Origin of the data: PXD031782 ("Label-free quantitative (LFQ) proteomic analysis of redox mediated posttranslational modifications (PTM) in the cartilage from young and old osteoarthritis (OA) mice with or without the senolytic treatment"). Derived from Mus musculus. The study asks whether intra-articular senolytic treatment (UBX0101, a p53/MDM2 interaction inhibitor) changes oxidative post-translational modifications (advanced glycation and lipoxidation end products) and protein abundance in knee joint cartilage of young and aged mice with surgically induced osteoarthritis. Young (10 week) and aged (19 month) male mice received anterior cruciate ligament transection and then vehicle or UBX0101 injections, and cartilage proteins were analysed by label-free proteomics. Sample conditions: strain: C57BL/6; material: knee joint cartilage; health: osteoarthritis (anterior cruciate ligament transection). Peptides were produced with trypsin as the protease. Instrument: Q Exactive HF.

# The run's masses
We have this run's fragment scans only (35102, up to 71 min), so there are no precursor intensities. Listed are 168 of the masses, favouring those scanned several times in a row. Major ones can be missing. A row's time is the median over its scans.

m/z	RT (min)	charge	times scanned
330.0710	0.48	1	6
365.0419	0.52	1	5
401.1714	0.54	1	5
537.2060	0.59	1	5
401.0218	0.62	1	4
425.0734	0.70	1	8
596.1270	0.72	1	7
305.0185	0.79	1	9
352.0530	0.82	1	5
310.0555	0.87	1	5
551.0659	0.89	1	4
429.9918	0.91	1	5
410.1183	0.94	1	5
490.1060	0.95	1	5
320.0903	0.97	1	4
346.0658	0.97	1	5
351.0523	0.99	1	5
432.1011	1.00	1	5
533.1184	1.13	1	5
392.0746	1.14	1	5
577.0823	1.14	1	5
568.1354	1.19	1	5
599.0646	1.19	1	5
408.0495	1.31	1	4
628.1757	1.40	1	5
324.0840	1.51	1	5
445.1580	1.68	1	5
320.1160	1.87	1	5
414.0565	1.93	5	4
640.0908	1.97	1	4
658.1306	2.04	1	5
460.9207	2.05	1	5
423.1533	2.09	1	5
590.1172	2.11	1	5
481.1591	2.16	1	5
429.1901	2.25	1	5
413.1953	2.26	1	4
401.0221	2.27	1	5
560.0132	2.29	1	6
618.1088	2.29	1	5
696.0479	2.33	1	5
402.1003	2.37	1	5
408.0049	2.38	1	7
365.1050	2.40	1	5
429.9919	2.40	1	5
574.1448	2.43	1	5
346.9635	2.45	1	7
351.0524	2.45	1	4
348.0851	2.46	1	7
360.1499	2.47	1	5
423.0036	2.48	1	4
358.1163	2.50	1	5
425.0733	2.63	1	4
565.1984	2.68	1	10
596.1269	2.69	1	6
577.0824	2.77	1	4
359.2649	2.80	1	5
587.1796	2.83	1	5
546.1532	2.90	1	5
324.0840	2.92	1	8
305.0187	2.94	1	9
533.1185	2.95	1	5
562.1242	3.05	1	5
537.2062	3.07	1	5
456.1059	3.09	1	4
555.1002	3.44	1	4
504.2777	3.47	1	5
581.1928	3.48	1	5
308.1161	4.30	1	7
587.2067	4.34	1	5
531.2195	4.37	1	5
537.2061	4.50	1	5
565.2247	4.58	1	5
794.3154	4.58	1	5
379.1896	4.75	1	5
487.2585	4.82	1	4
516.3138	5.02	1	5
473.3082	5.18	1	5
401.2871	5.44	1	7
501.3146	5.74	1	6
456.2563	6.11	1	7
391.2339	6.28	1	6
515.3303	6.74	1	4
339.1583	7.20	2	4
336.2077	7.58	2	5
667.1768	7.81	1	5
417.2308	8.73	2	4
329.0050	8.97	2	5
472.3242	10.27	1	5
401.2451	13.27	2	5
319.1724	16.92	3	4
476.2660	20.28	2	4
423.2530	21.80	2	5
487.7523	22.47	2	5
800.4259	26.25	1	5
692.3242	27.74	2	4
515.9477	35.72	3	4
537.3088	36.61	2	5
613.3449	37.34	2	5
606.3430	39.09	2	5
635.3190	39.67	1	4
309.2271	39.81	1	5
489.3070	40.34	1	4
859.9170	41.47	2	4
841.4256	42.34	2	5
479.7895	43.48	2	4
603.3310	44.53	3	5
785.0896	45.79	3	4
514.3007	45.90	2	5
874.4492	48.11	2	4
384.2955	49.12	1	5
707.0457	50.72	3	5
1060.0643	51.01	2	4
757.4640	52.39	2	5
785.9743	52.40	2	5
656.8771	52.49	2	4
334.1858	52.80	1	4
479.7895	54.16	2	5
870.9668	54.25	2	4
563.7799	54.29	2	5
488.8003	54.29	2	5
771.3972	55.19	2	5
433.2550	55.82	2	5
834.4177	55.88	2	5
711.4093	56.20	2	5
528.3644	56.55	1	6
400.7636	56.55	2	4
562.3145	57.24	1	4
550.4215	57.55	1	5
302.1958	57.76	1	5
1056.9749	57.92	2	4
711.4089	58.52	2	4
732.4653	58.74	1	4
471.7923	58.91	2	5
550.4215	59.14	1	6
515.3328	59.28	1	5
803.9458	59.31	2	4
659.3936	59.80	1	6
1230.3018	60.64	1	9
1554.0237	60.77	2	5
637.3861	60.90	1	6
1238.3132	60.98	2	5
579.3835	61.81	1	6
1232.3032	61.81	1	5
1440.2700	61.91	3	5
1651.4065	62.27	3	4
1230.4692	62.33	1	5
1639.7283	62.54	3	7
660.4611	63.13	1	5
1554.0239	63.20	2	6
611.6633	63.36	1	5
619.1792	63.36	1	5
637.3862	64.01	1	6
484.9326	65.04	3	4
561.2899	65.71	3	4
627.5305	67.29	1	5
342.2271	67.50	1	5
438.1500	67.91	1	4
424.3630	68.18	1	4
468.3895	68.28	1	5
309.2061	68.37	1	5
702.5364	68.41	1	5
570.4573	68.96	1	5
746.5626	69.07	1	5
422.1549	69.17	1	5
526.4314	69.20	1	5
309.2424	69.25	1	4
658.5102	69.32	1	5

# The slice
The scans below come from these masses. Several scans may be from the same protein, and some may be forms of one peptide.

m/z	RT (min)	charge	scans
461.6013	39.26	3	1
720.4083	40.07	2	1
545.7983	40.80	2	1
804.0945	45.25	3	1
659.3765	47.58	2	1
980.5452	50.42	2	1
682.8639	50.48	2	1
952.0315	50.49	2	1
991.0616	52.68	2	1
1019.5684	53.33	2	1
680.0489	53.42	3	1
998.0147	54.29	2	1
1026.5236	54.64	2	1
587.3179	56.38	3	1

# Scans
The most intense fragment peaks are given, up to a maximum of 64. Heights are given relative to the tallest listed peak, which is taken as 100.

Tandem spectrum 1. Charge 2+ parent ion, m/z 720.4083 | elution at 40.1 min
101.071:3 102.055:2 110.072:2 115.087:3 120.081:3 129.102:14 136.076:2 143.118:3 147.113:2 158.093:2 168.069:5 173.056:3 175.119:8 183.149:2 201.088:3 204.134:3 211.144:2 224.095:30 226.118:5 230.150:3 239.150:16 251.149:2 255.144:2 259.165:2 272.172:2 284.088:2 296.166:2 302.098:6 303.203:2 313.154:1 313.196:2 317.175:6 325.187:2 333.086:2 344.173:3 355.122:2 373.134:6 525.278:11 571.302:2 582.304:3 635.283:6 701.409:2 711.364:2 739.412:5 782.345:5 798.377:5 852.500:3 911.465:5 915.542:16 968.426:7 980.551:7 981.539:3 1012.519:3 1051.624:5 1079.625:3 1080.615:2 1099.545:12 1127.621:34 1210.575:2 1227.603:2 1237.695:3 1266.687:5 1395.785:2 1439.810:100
Assignments: p (1439.810) | y9 (1127.621) | y7 (915.542) | a1 (129.102) | b4 (525.278) | y1 (175.119) | b8 (980.551) | a9 (1051.624) | b6 (739.412) | y10-NH3 (1266.687) | b7 (852.500) | y2-NH3 (344.173) | b9 (1079.625) | immonium Q (101.071) | y5 (701.409) | y1-NH3 (158.093) | y4-NH3 (571.302) | b2 (313.196)
Assignment: (+57.02)-VRPDTIIQVWR (fair)

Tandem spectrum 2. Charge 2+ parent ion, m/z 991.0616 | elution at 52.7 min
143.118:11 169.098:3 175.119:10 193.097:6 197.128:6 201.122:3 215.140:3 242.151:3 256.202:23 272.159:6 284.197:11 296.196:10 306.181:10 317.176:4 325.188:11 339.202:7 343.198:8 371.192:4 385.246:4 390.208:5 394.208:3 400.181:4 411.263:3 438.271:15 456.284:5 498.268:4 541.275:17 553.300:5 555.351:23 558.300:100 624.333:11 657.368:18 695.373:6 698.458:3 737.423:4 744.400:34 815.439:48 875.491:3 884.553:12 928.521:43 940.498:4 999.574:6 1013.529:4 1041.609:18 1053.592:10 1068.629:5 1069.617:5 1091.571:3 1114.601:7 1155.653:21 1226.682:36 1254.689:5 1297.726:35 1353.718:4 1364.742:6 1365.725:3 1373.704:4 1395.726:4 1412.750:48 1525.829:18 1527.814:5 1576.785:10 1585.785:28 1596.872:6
Assignments: y5 (558.300) | y14 (1412.750) | y8 (815.439) | y9 (928.521) | y12 (1226.682) | y13 (1297.726) | y7 (744.400) | y11 (1155.653) | y10 (1041.609) | y15 (1525.829) | y6 (657.368) | y5-NH3 (541.275) | b5-H2O (438.271) | b11 (1053.592) | b3-H2O (296.196) | y1 (175.119) | TVAA internal (343.198) | TVA internal (272.159) | b2-H2O (197.128) | y16 (1596.872) | y3 (390.208) | b5 (456.284) | y14-NH3 (1395.726) | b4 (385.246) | b8-H2O (737.423) | b10 (940.498) | AALD internal (371.192) | VAA internal (242.151) | b2 (215.140) | TV internal (201.122) | PA internal (169.098) | y18-NH3++ (875.491)
Assignment: ITVAALDAANLLASVPASQR (firm)

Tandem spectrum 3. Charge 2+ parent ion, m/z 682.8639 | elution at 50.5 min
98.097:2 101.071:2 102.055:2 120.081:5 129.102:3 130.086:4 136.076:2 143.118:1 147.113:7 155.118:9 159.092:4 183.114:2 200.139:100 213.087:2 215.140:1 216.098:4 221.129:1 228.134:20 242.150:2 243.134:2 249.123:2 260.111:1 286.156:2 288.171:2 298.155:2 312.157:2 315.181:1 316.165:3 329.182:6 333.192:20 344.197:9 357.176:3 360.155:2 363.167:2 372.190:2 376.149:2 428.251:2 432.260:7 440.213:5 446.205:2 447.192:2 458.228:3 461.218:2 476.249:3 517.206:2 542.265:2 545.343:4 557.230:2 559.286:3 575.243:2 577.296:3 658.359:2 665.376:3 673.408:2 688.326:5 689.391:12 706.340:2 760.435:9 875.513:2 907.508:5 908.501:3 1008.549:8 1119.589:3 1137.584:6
Assignments: a2 (200.139) | y2 (333.192) | b2 (228.134) | y6 (760.435) | y8 (1008.549) | y3 (432.260) | y1 (147.113) | a3 (329.182) | y9 (1137.584) | immonium F (120.081) | y7 (907.508) | b4-H2O (440.213) | SQ internal (216.098) | immonium W (159.092) | y4 (545.343) | y1-NH3 (130.086) | FSQL internal (476.249) | b3 (357.176) | y1-H2O (129.102) | y9-H2O (1119.589) | y2-NH3 (316.165) | b4 (458.228) | SQLV internal (428.251) | FSQ internal (363.167) | VW internal (286.156) | immonium Q (101.071) | immonium E (102.055) | y5 (673.408) | LE internal (243.134) | TF internal (249.123) | QL internal (242.150) | TF-CO internal (221.129) | y2-H2O (315.181) | LE-CO internal (215.140)
Assignment: (+57.02)-GLETFSQLVWK (fair)

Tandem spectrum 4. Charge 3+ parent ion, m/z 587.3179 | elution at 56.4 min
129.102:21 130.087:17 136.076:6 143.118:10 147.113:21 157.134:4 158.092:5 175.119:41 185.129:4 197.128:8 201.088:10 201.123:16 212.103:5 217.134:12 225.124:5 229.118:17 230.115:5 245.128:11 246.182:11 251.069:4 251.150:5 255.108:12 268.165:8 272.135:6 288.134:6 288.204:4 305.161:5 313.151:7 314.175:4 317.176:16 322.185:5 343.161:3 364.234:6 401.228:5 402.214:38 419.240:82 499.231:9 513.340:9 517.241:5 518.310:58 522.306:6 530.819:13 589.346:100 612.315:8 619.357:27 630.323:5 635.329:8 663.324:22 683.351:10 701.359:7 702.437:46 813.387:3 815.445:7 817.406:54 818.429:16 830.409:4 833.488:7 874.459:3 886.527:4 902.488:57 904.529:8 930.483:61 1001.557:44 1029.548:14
Assignments: y5 (589.346) | y3 (419.240) | y4 (518.310) | y6 (702.437) | y1 (175.119) | y3-NH3 (402.214) | LD internal (229.118) | LD-CO internal (201.123) | PF-CO internal (217.134) | PF internal (245.128) | b6-H2O (683.351) | AE internal (201.088) | b4-H2O (499.231) | b5-H2O (612.315) | VP internal (197.128) | AVP internal (268.165) | b6 (701.359) | b2 (288.134) | TQ-H2O internal (212.103) | b5 (630.323) | y2-NH3 (305.161) | b4 (517.241) | y2 (322.185) | TQ internal (230.115) | y1-NH3 (158.092) | y3-H2O (401.228) | LA internal (185.129) | b7 (830.409) | LA-CO internal (157.134) | b7-NH3 (813.387)
Assignment: WTQTLAELDLAVPFR (firm)

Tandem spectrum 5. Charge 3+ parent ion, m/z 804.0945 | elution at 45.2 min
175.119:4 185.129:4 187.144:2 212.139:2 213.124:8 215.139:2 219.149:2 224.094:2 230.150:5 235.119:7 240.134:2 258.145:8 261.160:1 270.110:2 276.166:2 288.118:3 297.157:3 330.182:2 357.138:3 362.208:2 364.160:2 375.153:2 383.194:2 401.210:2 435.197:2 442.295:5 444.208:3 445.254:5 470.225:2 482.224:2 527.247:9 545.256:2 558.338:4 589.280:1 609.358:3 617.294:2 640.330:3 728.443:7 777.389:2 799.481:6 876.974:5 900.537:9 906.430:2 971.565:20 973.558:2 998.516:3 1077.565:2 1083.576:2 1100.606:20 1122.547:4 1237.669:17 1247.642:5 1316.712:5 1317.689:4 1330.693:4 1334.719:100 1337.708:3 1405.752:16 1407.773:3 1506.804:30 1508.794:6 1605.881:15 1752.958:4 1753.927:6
Assignments: y13 (1334.719) | y15 (1506.804) | y11 (1100.606) | y10 (971.565) | y12 (1237.669) | y14 (1405.752) | y16 (1605.881) | y9 (900.537) | b5-H2O (527.247) | b2 (258.145) | y7 (728.443) | PH internal (235.119) | y8 (799.481) | a2 (230.150) | y13-H2O (1316.712) | y4 (445.254) | y17++ (876.974) | y13-NH3 (1317.689) | y17 (1752.958) | y1 (175.119) | y5 (558.338) | GET internal (288.118) | b6-H2O (640.330) | b3-H2O (297.157) | b4 (444.208) | b5 (545.256) | APHE internal (435.197) | b2-H2O (240.134) | SGET internal (375.153) | PHE internal (364.160) | TI-CO internal (187.144) | GET-H2O internal (270.110) | y11-NH3 (1083.576) | TIF internal (362.208) | TI internal (215.139) | IF internal (261.160)
Assignment: (+57.02)-ISGETIFVTAPHEATAGIIGVNR (fair)

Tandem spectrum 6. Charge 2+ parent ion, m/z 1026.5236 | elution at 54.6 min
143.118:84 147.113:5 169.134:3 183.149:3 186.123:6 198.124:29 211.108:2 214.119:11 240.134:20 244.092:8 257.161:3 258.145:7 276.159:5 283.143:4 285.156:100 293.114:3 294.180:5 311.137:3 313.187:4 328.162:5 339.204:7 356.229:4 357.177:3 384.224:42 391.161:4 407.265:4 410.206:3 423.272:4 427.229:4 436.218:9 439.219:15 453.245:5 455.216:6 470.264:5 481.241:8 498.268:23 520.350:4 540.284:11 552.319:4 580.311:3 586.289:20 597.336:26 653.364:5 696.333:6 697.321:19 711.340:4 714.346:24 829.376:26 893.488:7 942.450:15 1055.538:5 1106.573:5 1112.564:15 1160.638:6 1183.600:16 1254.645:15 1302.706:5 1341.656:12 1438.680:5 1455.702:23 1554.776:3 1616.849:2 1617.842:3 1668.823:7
Assignments: b2 (285.156) | a1 (143.118) | b3 (384.224) | b5 (597.336) | y6 (829.376) | y5 (714.346) | b4 (498.268) | y13 (1455.702) | y4 (586.289) | y5-NH3 (697.321) | y10 (1183.600) | y3 (439.219) | y9 (1112.564) | y11 (1254.645) | y7 (942.450) | y12 (1341.656) | NV internal (214.119) | b4-NH3 (481.241) | DQ internal (244.092) | y2-H2O (258.145) | y15 (1668.823) | NV-CO internal (186.123) | y5-H2O (696.333) | y1 (147.113) | LLDQ internal (470.264) | y8 (1055.538) | y2 (276.159) | NVN internal (328.162) | y13-NH3 (1438.680) | DQF internal (391.161) | a3 (356.229) | NVNV internal (427.229) | VNV internal (313.187) | FY-CO internal (283.143) | LDQ internal (357.177) | FY internal (311.137) | YE internal (293.114) | a2 (257.161) | y14 (1554.776) | b5-NH3 (580.311)
Assignment: (+57.02)-INVNVNSAAGLLDQFYEK (fair)

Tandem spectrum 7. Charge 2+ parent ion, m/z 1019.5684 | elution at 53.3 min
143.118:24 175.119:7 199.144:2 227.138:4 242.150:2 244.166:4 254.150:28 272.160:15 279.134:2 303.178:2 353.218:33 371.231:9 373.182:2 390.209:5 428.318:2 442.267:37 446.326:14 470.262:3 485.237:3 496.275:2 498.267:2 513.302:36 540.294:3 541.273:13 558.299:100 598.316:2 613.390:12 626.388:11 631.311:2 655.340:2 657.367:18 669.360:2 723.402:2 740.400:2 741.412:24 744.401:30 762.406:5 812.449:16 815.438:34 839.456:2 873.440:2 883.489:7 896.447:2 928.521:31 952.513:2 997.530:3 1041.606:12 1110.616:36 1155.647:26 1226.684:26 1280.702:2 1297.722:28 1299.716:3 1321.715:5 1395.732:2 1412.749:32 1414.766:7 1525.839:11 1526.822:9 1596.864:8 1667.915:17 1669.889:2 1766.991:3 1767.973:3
Against scan 2, the neutral mass is about 57.01 Da heavier. The peaks in common include scan 2's y9, y10, y11, y12, y13, y14, y15 and y16. Moved by the same mass: that scan's b2 to 272.160, b4 to 442.267, b5 to 513.302, b10 to 997.530, b11 to 1110.616.
Assignments: y5 (558.299) | b4 (442.267) | b5 (513.302) | b11 (1110.616) | y8 (815.438) | b3-H2O (353.218) | y14 (1412.749) | y9 (928.521) | y7 (744.401) | b2-H2O (254.150) | y13 (1297.722) | y11 (1155.647) | y12 (1226.684) | a1 (143.118) | b7 (741.412) | y6 (657.367) | y17 (1667.915) | b8 (812.449) | b2 (272.160) | y5-NH3 (541.273) | y10 (1041.606) | b6 (626.388) | y15 (1525.839) | b3 (371.231) | y16 (1596.864) | b9 (883.489) | y1 (175.119) | y3 (390.209) | a2 (244.166) | y18 (1766.991) | b10 (997.530) | y5-H2O (540.294) | y14-NH3 (1395.732) | b7-H2O (723.402) | y13-NH3 (1280.702) | y3-NH3 (373.182) | y2 (303.178) | VAA internal (242.150)
Assignment: (+57.02)-ITVAALDAANLLASVPASQR (fair)

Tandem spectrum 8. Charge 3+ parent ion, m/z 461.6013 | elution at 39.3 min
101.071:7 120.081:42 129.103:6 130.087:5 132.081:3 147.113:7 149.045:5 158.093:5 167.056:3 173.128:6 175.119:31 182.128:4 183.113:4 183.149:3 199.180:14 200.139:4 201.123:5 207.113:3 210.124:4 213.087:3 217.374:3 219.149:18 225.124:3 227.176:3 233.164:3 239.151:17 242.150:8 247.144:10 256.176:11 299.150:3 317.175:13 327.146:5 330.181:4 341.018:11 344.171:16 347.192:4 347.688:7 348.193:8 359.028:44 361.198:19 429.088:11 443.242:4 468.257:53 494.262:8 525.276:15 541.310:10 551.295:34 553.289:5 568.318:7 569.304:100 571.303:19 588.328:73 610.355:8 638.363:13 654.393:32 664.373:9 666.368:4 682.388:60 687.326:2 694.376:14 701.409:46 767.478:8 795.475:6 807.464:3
Assignments: b5 (569.304) | y4 (588.328) | b6 (682.388) | b4 (468.257) | y5 (701.409) | b2-NH3++ (120.081) | b5-H2O (551.295) | a6 (654.393) | y1 (175.119) | y2 (361.198) | y4-NH3 (571.303) | b2-NH3 (239.151) | y2-NH3 (344.171) | II-CO internal (199.180) | b2 (256.176) | a5 (541.310) | b6-H2O (664.373) | IQ internal (242.150) | a7 (767.478) | immonium Q (101.071) | b7 (795.475) | y1-NH3 (158.093) | y3-NH3 (443.242) | II internal (227.176) | PD internal (213.087)
Assignment: VRPDTIIQVWR (firm)

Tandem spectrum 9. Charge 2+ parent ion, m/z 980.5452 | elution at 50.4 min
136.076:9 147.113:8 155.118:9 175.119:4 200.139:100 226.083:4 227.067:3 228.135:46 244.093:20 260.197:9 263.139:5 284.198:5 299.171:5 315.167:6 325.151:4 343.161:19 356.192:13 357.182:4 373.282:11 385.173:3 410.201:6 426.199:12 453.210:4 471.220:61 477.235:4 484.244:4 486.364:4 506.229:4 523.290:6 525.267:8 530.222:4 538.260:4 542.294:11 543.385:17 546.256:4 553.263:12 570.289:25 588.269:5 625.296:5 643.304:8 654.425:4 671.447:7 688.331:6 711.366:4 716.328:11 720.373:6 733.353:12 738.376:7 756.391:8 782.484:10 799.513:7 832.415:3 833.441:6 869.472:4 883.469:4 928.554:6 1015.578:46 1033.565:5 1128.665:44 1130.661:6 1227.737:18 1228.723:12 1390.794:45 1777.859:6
Assignments: a2 (200.139) | b4 (471.220) | b2 (228.135) | y9 (1015.578) | y12 (1390.794) | y10 (1128.665) | b5 (570.289) | QD internal (244.093) | QDV internal (343.161) | y11 (1227.737) | y5 (543.385) | b3 (356.192) | b6 (733.353) | b5-NH3 (553.263) | y3 (373.282) | b6-NH3 (716.328) | a5 (542.294) | y7-NH3 (782.484) | y2 (260.197) | immonium Y (136.076) | y1 (147.113) | y6 (671.447) | y8 (928.554) | VY internal (263.139) | QGL internal (299.171) | GLL internal (284.198) | y6-NH3 (654.425) | DVYV internal (477.235) | b4-H2O (453.210) | y4 (486.364) | QDVY internal (506.229) | b7 (832.415)
Assignment: (+57.02)-GIQDVYVLSEQQGLLLK (fair)

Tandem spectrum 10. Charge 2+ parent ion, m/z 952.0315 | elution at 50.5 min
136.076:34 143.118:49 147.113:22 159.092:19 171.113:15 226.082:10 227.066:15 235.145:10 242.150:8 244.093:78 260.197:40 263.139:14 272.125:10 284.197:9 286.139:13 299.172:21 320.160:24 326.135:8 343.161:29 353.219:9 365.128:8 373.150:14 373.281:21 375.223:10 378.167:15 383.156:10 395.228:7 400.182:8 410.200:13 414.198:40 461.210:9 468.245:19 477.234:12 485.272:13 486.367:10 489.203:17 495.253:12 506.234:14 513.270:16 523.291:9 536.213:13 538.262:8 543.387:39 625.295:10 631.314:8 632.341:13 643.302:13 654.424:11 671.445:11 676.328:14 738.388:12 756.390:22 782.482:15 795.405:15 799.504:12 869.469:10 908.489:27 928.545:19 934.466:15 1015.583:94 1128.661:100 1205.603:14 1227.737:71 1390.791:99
Assignments: y10 (1128.661) | y12 (1390.791) | y9 (1015.583) | QD internal (244.093) | y11 (1227.737) | a2 (143.118) | y2 (260.197) | b4 (414.198) | y5 (543.387) | immonium Y (136.076) | QDV internal (343.161) | y1 (147.113) | y3 (373.281) | b3 (299.172) | y8 (928.545) | b5 (513.270) | DVY internal (378.167) | y7-NH3 (782.482) | b2 (171.113) | VY internal (263.139) | b6 (676.328) | a5 (485.272) | y7 (799.504) | b5-H2O (495.253) | DVYV internal (477.234) | y6-NH3 (654.424) | y6 (671.445) | y4 (486.367) | VY-CO internal (235.145) | GLL internal (284.197) | IQ internal (242.150)
Assignment: GIQDVYVLSEQQGLLLK (firm)

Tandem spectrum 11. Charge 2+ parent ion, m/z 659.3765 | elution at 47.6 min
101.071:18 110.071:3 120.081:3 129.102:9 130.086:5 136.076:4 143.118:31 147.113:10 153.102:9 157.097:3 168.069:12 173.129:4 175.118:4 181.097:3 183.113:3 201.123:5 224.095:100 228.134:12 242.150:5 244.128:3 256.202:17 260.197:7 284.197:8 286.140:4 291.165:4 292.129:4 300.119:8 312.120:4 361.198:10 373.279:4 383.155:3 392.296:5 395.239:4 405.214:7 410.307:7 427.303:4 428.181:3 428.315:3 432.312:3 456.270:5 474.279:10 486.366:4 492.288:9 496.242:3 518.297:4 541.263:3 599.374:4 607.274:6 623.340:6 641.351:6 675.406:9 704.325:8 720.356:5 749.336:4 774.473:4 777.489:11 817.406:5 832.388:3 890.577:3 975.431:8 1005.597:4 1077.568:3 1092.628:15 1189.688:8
Assignments: a1 (101.071) | y9 (1092.628) | y6 (777.489) | y1 (147.113) | y1-H2O (129.102) | PSD internal (300.119) | b6 (704.325) | y10 (1189.688) | y2 (260.197) | LYQ internal (405.214) | y1-NH3 (130.086) | y8 (1005.597) | y4 (486.366) | y3 (373.279) | immonium Y (136.076) | LYQI internal (518.297) | b4 (428.181) | b5 (541.263) | y7 (890.577) | b7 (832.388)
Assignment: (+57.02)-APSDLYQIILK (good)

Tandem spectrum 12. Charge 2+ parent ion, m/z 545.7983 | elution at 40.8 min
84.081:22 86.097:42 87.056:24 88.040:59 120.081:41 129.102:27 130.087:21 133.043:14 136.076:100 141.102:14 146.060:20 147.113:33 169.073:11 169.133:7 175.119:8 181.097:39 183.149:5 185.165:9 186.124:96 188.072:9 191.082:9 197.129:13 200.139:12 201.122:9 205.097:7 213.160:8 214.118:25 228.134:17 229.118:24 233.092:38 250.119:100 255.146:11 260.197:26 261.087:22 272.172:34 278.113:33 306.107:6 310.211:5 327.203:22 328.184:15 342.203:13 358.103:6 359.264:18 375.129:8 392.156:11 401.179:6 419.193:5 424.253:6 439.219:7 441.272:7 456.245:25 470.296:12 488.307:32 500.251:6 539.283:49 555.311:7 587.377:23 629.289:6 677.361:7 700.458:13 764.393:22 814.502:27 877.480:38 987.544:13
Assignments: immonium Y (136.076) | a2 (186.124) | immonium L/I (86.097) | y7 (877.480) | y2 (272.172) | b2 (214.118) | a1 (87.056) | b3 (327.203) | y6 (764.393) | y2-NH3 (255.146) | y1 (175.119) | y5 (677.361)
Assignment: (+57.02)-GVLSYLEPR (tentative)

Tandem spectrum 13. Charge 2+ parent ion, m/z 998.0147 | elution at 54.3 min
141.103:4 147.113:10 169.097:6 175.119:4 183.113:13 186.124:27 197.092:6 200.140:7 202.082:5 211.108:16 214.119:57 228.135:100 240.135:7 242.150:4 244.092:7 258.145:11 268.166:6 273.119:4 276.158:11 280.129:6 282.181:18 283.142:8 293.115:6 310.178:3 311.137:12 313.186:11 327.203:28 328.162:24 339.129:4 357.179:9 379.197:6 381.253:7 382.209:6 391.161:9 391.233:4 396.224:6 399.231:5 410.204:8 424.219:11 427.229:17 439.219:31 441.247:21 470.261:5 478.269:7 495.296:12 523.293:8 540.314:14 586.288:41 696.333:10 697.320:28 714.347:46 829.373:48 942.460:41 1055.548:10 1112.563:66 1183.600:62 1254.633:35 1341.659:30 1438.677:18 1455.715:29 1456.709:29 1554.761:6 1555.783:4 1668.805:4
Assignments: b2 (228.135) | y9 (1112.563) | y10 (1183.600) | NV internal (214.119) | y6 (829.373) | y5 (714.347) | y4 (586.288) | y7 (942.460) | y11 (1254.633) | y3 (439.219) | y12 (1341.659) | y13 iso1 (1456.709) | y13 (1455.715) | b3 (327.203) | y5-NH3 (697.320) | NV-CO internal (186.124) | NVN internal (328.162) | b4 (441.247) | y13-NH3 (1438.677) | NVNV internal (427.229) | b2-NH3 (211.108) | b5 (540.314) | FY internal (311.137) | y2-H2O (258.145) | VNV internal (313.186) | b4-NH3 (424.219) | y2 (276.158) | y1 (147.113) | y8 (1055.548) | y5-H2O (696.333) | DQF internal (391.161) | LDQ internal (357.179) | b5-NH3 (523.293) | FY-CO internal (283.142) | DQ internal (244.092) | a2 (200.140) | YE internal (293.115) | NS internal (202.082) | LLDQ internal (470.261) | AGL internal (242.150) | NSA internal (273.119) | b3-NH3 (310.178)
Assignment: INVNVNSAAGLLDQFYEK (firm)

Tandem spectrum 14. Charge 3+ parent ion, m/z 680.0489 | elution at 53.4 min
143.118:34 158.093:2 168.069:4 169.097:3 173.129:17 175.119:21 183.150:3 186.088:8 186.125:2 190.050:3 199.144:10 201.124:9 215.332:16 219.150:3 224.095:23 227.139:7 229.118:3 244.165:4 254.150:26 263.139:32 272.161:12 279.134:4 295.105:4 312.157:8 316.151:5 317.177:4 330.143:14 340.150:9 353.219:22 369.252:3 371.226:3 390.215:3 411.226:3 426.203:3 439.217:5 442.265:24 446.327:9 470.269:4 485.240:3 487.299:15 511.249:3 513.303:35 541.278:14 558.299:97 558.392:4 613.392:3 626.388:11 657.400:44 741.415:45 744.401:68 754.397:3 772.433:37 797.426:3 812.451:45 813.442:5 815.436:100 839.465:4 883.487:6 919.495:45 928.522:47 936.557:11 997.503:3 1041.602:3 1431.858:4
Against scan 2, this peptide measures about 57.02 Da heavier. Shared peaks include that scan's y1, y3, y5, y7, y8, y9 and y10. Moved by the same mass: that scan's b2 to 272.161, b4 to 442.265, b5 to 513.303.
Assignments: y8 (815.436) | y5 (558.299) | y7 (744.401) | y9 (928.522) | b7 (741.415) | b8 (812.451) | b5 (513.303) | a1 (143.118) | b2-H2O (254.150) | b4 (442.265) | b3-H2O (353.219) | y1 (175.119) | TV-CO internal (173.129) | y5-NH3 (541.278) | b2 (272.161) | b6 (626.388) | TV internal (201.124) | AN internal (186.088) | b9 (883.487) | a2 (244.165) | y10 (1041.602) | b3 (371.226) | y3 (390.215) | PA internal (169.097) | y8-H2O (797.426) | LD internal (229.118) | y1-NH3 (158.093)
Assignment: (+57.02)-ITVAALDAANLLASVPASQR (fair)

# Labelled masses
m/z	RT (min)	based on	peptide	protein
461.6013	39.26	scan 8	VRPDTIIQVWR	Hexa
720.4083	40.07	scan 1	(+57.02)-VRPDTIIQVWR (uncertain)	Hexa, if the peptide is right
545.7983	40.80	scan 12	(+57.02)-GVLSYLEPR (uncertain)	Cspg4, if the peptide is right
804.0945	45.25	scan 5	(+57.02)-ISGETIFVTAPHEATAGIIGVNR (uncertain)	Cltc, if the peptide is right
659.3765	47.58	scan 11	(+57.02)-APSDLYQIILK	Capn1
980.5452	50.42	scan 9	(+57.02)-GIQDVYVLSEQQGLLLK (uncertain)	Mvp, if the peptide is right
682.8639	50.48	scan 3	(+57.02)-GLETFSQLVWK (uncertain)	Hexa, if the peptide is right
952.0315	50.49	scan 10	GIQDVYVLSEQQGLLLK	Mvp
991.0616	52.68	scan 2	ITVAALDAANLLASVPASQR	Cspg4
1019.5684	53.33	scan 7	(+57.02)-ITVAALDAANLLASVPASQR (uncertain)	Cspg4, if the peptide is right
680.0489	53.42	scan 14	(+57.02)-ITVAALDAANLLASVPASQR (uncertain)	Cspg4, if the peptide is right
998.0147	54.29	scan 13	INVNVNSAAGLLDQFYEK	Srpx2
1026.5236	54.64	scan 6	(+57.02)-INVNVNSAAGLLDQFYEK (uncertain)	Srpx2, if the peptide is right
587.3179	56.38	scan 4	WTQTLAELDLAVPFR	Nudc